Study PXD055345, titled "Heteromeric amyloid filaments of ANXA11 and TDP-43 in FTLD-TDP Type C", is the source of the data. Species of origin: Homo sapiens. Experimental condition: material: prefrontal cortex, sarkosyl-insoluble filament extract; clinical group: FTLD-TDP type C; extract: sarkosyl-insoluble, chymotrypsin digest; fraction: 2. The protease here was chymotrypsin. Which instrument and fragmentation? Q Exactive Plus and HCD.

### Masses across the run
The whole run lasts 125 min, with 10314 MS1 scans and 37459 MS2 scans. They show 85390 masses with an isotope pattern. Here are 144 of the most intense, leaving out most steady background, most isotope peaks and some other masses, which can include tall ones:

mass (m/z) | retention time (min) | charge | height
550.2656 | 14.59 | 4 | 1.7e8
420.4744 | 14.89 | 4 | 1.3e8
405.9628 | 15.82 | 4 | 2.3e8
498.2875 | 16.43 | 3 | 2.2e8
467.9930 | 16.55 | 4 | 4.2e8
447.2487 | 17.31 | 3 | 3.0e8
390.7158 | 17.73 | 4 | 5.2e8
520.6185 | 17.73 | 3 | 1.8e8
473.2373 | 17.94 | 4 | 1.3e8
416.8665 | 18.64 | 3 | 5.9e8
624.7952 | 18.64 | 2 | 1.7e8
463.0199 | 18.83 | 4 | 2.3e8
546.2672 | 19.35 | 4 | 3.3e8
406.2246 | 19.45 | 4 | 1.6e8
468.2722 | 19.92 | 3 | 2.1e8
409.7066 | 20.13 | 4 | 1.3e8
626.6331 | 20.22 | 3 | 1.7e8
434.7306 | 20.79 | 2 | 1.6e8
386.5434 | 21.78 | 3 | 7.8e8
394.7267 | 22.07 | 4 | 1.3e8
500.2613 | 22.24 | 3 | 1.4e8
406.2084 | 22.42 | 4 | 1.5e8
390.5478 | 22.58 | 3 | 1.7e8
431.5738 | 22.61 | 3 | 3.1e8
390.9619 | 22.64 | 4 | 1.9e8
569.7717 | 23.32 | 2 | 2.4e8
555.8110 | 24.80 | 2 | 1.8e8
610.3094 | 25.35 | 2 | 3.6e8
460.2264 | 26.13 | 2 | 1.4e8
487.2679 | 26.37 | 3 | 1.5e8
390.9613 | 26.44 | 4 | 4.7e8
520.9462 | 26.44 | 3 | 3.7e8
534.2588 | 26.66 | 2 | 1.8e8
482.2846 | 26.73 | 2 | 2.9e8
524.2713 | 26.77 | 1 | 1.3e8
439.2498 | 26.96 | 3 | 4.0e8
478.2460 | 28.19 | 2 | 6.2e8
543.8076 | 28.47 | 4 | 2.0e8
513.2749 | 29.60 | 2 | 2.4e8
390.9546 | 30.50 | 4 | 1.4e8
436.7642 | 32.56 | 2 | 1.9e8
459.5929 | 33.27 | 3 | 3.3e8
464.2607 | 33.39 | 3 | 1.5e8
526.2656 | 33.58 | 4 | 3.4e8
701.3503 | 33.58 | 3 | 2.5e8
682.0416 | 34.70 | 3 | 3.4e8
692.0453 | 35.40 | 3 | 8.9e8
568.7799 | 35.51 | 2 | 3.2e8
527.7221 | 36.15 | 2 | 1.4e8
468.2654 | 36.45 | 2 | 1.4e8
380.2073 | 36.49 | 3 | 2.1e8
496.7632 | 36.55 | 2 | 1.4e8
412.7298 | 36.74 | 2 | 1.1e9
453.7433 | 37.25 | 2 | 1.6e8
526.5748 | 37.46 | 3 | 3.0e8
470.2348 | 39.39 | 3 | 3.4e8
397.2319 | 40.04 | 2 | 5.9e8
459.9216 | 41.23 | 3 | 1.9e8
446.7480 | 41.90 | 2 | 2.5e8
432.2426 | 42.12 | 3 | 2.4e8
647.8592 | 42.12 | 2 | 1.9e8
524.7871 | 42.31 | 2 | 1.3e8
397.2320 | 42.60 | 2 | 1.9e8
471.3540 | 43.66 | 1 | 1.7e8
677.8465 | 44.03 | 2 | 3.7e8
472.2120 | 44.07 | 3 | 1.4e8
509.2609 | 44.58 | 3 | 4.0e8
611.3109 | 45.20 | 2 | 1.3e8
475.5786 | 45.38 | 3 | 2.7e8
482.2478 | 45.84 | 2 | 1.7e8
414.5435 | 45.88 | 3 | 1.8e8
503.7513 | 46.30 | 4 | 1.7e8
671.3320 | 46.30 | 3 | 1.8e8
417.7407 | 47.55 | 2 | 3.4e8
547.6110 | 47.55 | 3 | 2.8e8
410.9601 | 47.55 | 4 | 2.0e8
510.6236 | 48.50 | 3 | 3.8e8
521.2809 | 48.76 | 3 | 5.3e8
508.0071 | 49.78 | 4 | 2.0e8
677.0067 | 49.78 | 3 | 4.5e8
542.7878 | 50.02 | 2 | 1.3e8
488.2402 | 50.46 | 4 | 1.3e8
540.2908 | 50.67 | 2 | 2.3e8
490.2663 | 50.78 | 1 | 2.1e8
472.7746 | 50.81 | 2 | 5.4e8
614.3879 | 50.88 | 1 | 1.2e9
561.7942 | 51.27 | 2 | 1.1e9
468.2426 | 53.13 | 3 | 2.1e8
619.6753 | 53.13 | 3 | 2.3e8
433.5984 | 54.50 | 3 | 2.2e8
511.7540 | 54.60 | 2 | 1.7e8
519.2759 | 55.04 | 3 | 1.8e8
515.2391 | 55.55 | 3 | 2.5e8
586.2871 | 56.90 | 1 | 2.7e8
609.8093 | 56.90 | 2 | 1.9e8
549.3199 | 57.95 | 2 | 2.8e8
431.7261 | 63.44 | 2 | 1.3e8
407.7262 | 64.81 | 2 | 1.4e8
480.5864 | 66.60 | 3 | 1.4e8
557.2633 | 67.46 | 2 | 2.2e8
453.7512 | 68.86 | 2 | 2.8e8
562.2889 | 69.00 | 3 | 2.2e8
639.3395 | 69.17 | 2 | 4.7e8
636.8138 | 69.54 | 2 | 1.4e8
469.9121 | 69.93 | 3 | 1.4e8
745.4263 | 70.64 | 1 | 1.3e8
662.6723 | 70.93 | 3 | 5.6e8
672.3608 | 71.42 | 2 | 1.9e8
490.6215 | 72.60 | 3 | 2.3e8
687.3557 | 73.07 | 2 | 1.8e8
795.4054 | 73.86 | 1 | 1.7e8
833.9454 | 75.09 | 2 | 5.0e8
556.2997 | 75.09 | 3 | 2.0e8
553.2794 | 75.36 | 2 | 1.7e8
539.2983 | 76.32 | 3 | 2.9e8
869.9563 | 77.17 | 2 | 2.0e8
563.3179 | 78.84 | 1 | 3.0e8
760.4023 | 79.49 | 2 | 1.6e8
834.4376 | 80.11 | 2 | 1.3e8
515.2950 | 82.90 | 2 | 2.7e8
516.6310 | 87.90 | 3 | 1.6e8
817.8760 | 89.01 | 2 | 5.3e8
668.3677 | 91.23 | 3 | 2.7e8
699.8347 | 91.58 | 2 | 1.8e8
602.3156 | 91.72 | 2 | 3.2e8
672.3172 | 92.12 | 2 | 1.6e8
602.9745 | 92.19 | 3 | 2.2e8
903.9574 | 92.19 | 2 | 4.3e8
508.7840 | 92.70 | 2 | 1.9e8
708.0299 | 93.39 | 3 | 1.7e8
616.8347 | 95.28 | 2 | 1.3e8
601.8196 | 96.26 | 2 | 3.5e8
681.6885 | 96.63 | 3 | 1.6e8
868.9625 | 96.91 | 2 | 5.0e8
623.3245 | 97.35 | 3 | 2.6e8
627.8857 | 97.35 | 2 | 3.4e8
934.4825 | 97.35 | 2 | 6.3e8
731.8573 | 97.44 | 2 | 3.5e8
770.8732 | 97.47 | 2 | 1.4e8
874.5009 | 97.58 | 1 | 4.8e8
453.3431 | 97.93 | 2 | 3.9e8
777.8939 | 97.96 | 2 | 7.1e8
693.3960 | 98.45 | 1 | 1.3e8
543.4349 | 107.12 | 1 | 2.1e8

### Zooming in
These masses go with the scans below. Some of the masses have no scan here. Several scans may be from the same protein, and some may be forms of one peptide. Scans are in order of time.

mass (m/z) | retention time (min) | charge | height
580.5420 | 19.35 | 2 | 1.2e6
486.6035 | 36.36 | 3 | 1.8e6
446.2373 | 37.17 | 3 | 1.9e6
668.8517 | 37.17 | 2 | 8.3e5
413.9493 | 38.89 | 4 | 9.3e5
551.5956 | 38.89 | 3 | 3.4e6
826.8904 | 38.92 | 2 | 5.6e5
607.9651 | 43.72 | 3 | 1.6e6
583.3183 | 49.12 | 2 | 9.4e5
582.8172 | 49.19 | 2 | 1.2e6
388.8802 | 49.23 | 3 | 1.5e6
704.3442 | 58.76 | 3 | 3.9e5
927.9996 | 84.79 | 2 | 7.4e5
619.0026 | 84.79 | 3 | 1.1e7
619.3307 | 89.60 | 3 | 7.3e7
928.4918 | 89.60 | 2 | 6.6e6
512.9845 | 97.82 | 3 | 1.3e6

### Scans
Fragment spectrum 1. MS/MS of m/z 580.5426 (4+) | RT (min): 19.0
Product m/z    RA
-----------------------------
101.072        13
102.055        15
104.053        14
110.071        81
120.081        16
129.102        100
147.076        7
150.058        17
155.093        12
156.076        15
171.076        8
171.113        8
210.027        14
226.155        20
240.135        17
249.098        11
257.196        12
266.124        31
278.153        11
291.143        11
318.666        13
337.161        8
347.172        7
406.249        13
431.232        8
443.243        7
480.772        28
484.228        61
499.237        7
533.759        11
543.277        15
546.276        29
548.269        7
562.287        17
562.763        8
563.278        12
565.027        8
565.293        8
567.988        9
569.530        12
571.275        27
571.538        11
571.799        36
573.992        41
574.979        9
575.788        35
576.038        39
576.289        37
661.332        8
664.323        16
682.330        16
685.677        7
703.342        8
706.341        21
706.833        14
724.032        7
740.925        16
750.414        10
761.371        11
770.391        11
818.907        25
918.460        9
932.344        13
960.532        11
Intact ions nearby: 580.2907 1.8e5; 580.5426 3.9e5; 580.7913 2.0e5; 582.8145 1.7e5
Putative peptide: HQAFPTPKSESTEQSEKKKM at M+1
Conf.: 0.99
Protein: Atlastin-1 (ATL1, Q8WXF7)
Assignments: 150.058 y1; 278.153 y2; 406.249 y3; 750.414 y6; 706.341 y12^2; 770.391 y13^2; 818.907 y14^2; 546.276 y14^3; 661.332 y17^3; 266.124 b2; 337.161 b3; 484.228 b4; 291.143 b5^2; 682.330 b6; 562.287 b10^2; 431.232 y7-17^2; 249.098 b2-17; 563.278 b5-18; 664.323 b6-18; 761.371 b7-18; 575.788 prec-18^4; 576.038 prec-17^4; 226.155 internal PK; 257.196 internal KK; 347.172 internal QAF; 101.072 Imm-Q; 102.055 Imm-E; 104.053 Imm-M; 110.071 Imm-H; 120.081 Imm-F; 576.289 prec-17^4 13C

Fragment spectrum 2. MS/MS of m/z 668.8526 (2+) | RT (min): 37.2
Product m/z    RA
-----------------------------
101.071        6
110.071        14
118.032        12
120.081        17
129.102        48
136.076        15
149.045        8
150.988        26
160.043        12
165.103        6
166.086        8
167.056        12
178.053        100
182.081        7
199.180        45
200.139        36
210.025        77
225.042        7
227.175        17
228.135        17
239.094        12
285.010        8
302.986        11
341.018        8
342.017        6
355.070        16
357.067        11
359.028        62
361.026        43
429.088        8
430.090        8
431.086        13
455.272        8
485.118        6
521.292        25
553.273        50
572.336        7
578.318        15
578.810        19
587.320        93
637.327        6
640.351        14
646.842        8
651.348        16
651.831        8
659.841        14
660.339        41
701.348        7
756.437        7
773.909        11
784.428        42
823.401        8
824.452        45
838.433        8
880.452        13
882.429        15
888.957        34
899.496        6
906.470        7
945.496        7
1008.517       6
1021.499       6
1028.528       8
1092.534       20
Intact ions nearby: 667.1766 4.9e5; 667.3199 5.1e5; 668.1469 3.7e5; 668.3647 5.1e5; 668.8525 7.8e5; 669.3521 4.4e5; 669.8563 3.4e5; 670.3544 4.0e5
Putative peptide: NIARSIETRNY
Conf.: 0.99
Protein: Protein transport protein Sec31A (SEC31A, O94979)
Assignments: 182.081 y1; 553.273 y4; 882.429 y7; 228.135 b2; 455.272 b4; 784.428 b7; 521.292 b9^2; 578.318 b10^2; 1021.499 y8-17; 1092.534 y9-17; 200.139 a2; 756.437 a7; 659.841 prec-18^2; 660.339 prec-17^2; 136.076 Imm-Y

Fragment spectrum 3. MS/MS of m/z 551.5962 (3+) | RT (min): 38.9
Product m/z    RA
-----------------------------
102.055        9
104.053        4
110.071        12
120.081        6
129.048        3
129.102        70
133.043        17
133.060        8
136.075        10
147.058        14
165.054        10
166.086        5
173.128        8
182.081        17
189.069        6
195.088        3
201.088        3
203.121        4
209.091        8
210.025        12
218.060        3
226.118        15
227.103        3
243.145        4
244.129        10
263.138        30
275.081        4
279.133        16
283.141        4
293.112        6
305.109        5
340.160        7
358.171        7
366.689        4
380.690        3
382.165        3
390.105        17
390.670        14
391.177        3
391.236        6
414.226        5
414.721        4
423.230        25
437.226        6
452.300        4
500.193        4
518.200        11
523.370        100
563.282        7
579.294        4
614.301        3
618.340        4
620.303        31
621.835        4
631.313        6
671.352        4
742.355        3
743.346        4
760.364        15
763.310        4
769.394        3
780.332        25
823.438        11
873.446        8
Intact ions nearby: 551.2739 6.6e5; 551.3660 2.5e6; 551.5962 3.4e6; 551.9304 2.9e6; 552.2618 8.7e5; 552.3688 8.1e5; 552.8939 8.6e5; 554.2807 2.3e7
Putative peptide: NKKMEEIC[+57.0215]GGDKPF
Conf.: 0.99
Protein: Atlastin-1 (ATL1, Q8WXF7)
Assignments: 166.086 y1; 263.138 y2; 391.236 y3; 563.282 y5; 620.303 y6; 780.332 y7; 390.670 y7^2; 243.145 b2; 631.313 b5; 760.364 b6; 380.690 b6^2; 873.446 b7; 437.226 b7^2; 763.310 y7-17; 226.118 b2-17; 614.301 b5-17; 742.355 b6-18; 743.346 b6-17; 275.081 internal C[+57.0215]GG; 358.171 internal GGDK; 390.105 internal C[+57.0215]GGD; 102.055 Imm-E; 104.053 Imm-M; 120.081 Imm-F; 133.043 Imm-C(cam)

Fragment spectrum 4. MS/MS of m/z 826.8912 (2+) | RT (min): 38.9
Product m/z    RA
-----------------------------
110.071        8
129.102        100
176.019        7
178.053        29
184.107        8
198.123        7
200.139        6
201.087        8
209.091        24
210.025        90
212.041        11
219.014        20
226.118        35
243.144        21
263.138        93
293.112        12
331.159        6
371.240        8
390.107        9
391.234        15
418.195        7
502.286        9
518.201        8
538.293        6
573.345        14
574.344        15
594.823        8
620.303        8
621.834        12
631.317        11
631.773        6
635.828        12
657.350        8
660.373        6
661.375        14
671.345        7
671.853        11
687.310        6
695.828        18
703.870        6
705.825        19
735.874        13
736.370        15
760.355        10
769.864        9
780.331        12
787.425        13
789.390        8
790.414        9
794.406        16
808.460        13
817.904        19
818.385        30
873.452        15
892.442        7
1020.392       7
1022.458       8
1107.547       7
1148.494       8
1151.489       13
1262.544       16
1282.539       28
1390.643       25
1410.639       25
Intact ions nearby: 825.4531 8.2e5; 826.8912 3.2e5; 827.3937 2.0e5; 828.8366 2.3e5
Same neutral mass as scan 3, in a different charge state and at about the same time. Recurring here: that scan's b2, b5, b6, b7, y2, y3, y6 and y7.
Putative peptide: NKKMEEIC[+57.0215]GGDKPF
Conf.: 0.99
Protein: Atlastin-1 (ATL1, Q8WXF7)
Assignments: 263.138 y2; 391.234 y3; 620.303 y6; 780.331 y7; 1022.458 y9; 1151.489 y10; 1282.539 y11; 1410.639 y12; 705.825 y12^2; 769.864 y13^2; 243.144 b2; 371.240 b3; 502.286 b4; 631.317 b5; 760.355 b6; 873.452 b7; 1262.544 b11; 631.773 b11^2; 1390.643 b12; 695.828 b12^2; 226.118 b2-17; 687.310 b12-17^2; 818.385 prec-17^2; 390.107 internal C[+57.0215]GGD

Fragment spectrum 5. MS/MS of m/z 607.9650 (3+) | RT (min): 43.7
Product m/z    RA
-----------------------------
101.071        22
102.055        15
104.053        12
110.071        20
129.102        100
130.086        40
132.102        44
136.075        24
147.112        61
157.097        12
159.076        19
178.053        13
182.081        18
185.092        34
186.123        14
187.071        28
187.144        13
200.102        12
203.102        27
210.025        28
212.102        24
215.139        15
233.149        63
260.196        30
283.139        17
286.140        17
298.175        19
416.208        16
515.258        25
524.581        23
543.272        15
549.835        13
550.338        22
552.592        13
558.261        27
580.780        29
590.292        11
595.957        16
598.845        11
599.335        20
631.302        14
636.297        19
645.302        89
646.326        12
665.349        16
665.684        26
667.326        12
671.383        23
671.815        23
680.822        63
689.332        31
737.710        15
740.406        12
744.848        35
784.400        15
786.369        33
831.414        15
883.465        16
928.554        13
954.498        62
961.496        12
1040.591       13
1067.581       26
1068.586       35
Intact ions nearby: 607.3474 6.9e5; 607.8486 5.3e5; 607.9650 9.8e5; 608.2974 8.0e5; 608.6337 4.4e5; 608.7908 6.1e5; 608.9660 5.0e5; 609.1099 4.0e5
Putative peptide: IRSKADC[+57.0215]PTMEAQTTL
Conf.: 0.99
Protein: Protein Red (IK, Q13123)
Assignments: 132.102 y1; 233.149 y2; 671.383 b6; 831.414 b7; 416.208 b7^2; 515.258 b9^2; 580.780 b10^2; 645.302 b11^2; 680.822 b12^2; 744.848 b13^2; 215.139 y2-18; 636.297 b11-18^2; 671.815 b12-18^2; 786.369 b14-18^2; 101.071 Imm-Q; 102.055 Imm-E; 104.053 Imm-M

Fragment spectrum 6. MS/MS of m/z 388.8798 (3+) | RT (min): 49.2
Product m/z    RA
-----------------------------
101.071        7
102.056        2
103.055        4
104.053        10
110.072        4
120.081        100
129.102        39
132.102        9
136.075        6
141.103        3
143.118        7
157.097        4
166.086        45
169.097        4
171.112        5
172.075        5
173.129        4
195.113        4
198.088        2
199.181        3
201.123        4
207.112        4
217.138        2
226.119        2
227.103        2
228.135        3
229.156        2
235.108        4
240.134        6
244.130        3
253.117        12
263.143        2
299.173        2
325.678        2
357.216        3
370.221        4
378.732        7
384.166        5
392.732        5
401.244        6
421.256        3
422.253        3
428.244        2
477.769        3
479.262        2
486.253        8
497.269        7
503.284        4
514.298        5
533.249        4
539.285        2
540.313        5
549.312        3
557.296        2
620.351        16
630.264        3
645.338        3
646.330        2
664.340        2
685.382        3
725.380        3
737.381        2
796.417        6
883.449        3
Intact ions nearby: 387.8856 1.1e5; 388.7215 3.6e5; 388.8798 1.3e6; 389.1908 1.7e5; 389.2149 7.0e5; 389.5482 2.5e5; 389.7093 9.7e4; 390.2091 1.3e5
Putative peptide: KDLEKAVQSF
Conf.: 0.99
Protein: Mitochondrial transcription rescue factor 1 (MTRES1, Q9P0P8)
Assignments: 166.086 y1; 253.117 y2; 244.130 b2; 357.216 b3; 486.253 b4; 685.382 b6; 392.732 b7^2; 235.108 y2-18; 226.119 b2-18; 227.103 b2-17; 143.118 internal AV-28; 171.112 internal AV; 228.135 internal VQ; 299.173 internal AVQ; 101.071 Imm-Q; 102.056 Imm-E; 120.081 Imm-F

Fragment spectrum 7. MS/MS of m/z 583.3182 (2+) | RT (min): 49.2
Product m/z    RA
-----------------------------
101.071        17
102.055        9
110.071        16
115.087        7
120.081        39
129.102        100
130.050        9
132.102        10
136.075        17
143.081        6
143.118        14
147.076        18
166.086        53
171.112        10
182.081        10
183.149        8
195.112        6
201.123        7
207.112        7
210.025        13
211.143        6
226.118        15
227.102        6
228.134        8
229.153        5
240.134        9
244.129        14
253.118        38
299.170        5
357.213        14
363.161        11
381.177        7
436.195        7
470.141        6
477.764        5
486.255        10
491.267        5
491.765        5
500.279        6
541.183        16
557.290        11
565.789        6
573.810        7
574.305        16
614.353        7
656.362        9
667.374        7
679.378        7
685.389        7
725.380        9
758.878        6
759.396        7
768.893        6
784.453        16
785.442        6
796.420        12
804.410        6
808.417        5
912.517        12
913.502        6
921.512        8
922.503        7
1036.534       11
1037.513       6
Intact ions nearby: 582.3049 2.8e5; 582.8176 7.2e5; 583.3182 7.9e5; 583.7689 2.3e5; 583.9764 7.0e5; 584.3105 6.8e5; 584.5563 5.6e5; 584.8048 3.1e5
Putative peptide: KDLEKAVQSF at M+1
Conf.: 0.99
Protein: Mitochondrial transcription rescue factor 1 (MTRES1, Q9P0P8)
Assignments: 166.086 y1; 253.118 y2; 381.177 y3; 679.378 y6; 808.417 y7; 921.512 y8; 1036.534 y9; 244.129 b2; 357.213 b3; 486.255 b4; 614.353 b5; 685.389 b6; 784.453 b7; 912.517 b8; 500.279 b9^2; 363.161 y3-18; 226.118 b2-18; 227.102 b2-17; 299.170 b5-17^2; 667.374 b6-18; 491.267 b9-18^2; 491.765 b9-17^2; 573.810 prec-18^2; 574.305 prec-17^2; 143.118 internal AV-28; 171.112 internal AV; 228.134 internal VQ; 101.071 Imm-Q; 102.055 Imm-E; 120.081 Imm-F

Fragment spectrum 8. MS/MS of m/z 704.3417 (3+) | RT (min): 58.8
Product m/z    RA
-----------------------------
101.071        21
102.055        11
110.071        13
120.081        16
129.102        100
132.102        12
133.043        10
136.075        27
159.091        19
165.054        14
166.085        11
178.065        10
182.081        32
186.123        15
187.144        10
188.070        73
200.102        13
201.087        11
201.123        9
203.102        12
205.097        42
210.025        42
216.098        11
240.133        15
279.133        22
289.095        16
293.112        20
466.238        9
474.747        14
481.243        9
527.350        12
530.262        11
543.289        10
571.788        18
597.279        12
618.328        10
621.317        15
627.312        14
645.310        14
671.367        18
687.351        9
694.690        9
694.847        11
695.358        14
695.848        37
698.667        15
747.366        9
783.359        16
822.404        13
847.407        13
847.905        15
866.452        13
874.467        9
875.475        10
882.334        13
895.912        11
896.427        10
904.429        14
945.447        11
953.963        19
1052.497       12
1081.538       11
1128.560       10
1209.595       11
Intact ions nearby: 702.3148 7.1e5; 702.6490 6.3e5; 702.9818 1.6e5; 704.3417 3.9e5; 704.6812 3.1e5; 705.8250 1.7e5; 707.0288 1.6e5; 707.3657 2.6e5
Putative peptide: C[+57.0215]QKKIDASQTEFEKNVW
Conf.: 0.99
Protein: Protein transport protein Sec31A (SEC31A, O94979)
Assignments: 205.097 y1; 822.404 y6; 1052.497 y8; 847.905 y14^2; 289.095 b2; 466.238 b8^2; 530.262 b9^2; 645.310 b11^2; 783.359 b13^2; 847.407 b14^2; 904.429 b15^2; 953.963 b16^2; 571.788 b10-18^2; 895.912 b15-17^2; 945.447 b16-17^2; 133.043 a1; 698.667 prec-17^3; 101.071 Imm-Q; 102.055 Imm-E; 120.081 Imm-F; 159.091 Imm-W

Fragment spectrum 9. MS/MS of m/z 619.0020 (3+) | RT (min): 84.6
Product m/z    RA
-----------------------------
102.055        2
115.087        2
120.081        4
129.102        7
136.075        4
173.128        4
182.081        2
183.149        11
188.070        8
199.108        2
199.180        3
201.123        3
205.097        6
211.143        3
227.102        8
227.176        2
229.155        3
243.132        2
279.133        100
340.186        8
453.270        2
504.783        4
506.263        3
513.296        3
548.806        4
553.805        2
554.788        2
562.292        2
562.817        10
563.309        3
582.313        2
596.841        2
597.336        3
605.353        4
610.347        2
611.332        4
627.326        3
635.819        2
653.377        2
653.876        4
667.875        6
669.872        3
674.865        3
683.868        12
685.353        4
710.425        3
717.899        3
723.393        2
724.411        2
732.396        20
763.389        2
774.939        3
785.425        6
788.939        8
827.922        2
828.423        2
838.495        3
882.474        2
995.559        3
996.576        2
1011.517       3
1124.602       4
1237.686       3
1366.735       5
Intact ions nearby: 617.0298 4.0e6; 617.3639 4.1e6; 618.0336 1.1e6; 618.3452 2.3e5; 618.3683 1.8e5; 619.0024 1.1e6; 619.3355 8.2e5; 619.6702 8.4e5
Putative peptide: VRTNGKEPELLEPIPY
Conf.: 0.99
Protein: Large ribosomal subunit protein eL21 (RPL21, P46778)
Assignments: 182.081 y1; 279.133 y2; 785.425 b7; 882.474 b8; 1011.517 b9; 506.263 b9^2; 1124.602 b10; 1237.686 b11; 1366.735 b12; 683.868 b12^2; 732.396 b13^2; 788.939 b14^2; 120.081 b2-17^2; 553.805 b10-18^2; 610.347 b11-18^2; 674.865 b12-18^2; 723.393 b13-18^2; 183.149 internal PI-28; 199.108 internal EP-28; 199.180 internal LL-28; 211.143 internal PI; 227.102 internal EP; 227.176 internal LL; 243.132 internal EL; 340.186 internal PEL; 453.270 internal PELL; 582.313 internal PELLE; 102.055 Imm-E; 136.075 Imm-Y

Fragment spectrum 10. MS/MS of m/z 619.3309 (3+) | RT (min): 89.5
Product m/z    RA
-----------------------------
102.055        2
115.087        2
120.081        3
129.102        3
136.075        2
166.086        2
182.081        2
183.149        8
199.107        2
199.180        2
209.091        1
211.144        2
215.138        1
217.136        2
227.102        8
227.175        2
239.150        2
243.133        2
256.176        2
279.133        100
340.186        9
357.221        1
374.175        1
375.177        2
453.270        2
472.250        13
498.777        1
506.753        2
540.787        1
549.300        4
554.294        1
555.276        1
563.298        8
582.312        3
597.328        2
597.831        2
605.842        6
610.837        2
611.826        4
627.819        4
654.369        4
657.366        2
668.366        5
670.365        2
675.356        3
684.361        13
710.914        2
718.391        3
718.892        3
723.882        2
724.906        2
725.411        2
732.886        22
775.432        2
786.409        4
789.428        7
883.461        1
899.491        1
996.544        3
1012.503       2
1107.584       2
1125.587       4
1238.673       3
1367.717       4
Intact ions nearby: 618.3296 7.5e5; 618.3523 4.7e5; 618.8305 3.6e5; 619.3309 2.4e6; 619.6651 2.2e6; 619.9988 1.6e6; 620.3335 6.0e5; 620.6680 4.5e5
Relative to scan 9, the neutral mass is about 0.99 Da heavier. The peaks in common include that scan's y1 and y2. Shifted by that mass, divided by the ion's charge: scan 9's b7 to 786.409, b8 to 883.461, b9 to 1012.503, b9^2 to 506.753, b10 to 1125.587.
Putative peptide: VRTN[+0.9840]GKEPELLEPIPY
Conf.: 0.99
Protein: Large ribosomal subunit protein eL21 (RPL21, P46778)
Assignments: 182.081 y1; 279.133 y2; 256.176 b2; 357.221 b3; 472.250 b4; 657.366 b6; 786.409 b7; 883.461 b8; 1012.503 b9; 506.753 b9^2; 1125.587 b10; 563.298 b10^2; 1238.673 b11; 1367.717 b12; 684.361 b12^2; 732.886 b13^2; 789.428 b14^2; 239.150 b2-17; 120.081 b2-17^2; 1107.584 b10-18; 554.294 b10-18^2; 610.837 b11-18^2; 675.356 b12-18^2; 723.882 b13-18^2; 183.149 internal PI-28; 199.107 internal EP-28; 199.180 internal LL-28; 209.091 internal EP-18; 211.144 internal PI; 215.138 internal EL-28; 227.102 internal EP; 227.175 internal LL; 243.133 internal EL; 340.186 internal PEL; 453.270 internal PELL; 582.312 internal PELLE; 102.055 Imm-E; 136.075 Imm-Y

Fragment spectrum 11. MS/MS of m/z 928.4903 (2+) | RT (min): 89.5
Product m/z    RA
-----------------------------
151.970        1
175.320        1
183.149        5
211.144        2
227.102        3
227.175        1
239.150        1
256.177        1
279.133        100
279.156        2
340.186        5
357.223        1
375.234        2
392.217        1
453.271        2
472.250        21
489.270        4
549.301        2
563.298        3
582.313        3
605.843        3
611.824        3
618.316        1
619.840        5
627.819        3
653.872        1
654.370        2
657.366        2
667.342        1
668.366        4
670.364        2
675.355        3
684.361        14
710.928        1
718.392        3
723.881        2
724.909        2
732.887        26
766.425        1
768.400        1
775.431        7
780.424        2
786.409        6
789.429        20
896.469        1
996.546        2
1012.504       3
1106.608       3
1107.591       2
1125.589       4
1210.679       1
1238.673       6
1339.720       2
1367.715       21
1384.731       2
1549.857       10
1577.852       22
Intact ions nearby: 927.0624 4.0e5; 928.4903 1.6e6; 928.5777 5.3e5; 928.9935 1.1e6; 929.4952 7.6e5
Same neutral mass as scan 10, at another charge and at about the same time. The peaks in common include scan 10's b10, b10^2, b11, b12, b12^2, b13^2, b14^2 and y2.
Putative peptide: VRTN[+0.9840]GKEPELLEPIPY
Conf.: 0.99
Protein: Large ribosomal subunit protein eL21 (RPL21, P46778)
Assignments: 279.133 y2; 392.217 y3; 489.270 y4; 618.316 y5; 1384.731 y12; 256.177 b2; 357.223 b3; 472.250 b4; 657.366 b6; 786.409 b7; 1012.504 b9; 1125.589 b10; 563.298 b10^2; 1238.673 b11; 619.840 b11^2; 1367.715 b12; 684.361 b12^2; 732.887 b13^2; 1577.852 b14; 789.429 b14^2; 239.150 b2-17; 768.400 b7-18; 675.355 b12-18^2; 723.881 b13-18^2; 780.424 b14-18^2; 1210.679 a11; 1339.720 a12; 1549.857 a14; 183.149 internal PI-28; 211.144 internal PI; 227.102 internal EP; 227.175 internal LL; 340.186 internal PEL; 453.271 internal PELL; 582.313 internal PELLE

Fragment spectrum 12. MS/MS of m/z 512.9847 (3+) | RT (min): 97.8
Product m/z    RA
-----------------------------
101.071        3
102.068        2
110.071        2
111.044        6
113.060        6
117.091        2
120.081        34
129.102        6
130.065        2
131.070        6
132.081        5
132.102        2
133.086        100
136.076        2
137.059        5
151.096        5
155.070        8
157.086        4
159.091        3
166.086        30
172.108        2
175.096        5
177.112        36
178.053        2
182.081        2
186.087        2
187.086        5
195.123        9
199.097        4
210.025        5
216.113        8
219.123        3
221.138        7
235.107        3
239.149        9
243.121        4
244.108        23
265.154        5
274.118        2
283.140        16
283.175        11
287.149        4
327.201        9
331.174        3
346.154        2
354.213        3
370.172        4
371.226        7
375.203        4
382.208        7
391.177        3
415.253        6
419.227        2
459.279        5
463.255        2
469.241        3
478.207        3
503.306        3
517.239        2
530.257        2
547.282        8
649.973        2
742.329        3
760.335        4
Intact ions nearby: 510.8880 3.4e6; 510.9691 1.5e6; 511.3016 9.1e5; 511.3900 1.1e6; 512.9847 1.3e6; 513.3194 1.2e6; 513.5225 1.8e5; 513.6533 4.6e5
Putative peptide: unknown

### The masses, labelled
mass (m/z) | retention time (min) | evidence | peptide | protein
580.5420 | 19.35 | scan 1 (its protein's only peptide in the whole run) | HQAFPTPKSESTEQSEKKKM at M+1 | ATL1 (rests on one peptide)
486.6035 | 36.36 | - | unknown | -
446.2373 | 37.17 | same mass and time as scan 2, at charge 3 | NIARSIETRNY | SEC31A
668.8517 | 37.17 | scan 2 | NIARSIETRNY | SEC31A
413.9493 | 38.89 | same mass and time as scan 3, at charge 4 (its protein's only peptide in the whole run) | NKKMEEIC[+57.0215]GGDKPF | ATL1 (rests on one peptide)
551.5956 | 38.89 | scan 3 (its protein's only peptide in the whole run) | NKKMEEIC[+57.0215]GGDKPF | ATL1 (rests on one peptide)
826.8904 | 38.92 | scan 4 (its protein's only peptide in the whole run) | NKKMEEIC[+57.0215]GGDKPF | ATL1 (rests on one peptide)
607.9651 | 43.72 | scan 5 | IRSKADC[+57.0215]PTMEAQTTL | IK
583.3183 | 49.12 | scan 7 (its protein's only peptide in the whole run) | KDLEKAVQSF at M+1 | MTRES1 (rests on one peptide)
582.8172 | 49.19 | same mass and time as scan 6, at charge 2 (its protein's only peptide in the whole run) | KDLEKAVQSF | MTRES1 (rests on one peptide)
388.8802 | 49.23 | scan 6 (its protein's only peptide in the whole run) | KDLEKAVQSF | MTRES1 (rests on one peptide)
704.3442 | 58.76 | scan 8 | C[+57.0215]QKKIDASQTEFEKNVW | SEC31A
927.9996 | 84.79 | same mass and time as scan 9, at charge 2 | VRTNGKEPELLEPIPY | RPL21
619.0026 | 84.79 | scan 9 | VRTNGKEPELLEPIPY | RPL21
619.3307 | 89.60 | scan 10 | VRTN[+0.9840]GKEPELLEPIPY | RPL21
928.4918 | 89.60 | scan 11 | VRTN[+0.9840]GKEPELLEPIPY | RPL21
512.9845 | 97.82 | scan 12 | unknown | -

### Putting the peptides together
- Scans 1, 3 and 4: 2 peptides of Atlastin-1 (ATL1, Q8WXF7). These scans cover residues 368-381 and 539-558 of its 558 residues.
- Scans 2 and 8: 2 peptides of Protein transport protein Sec31A (SEC31A, O94979). These scans cover residues 458-474 and 1172-1182 of its 1220 residues.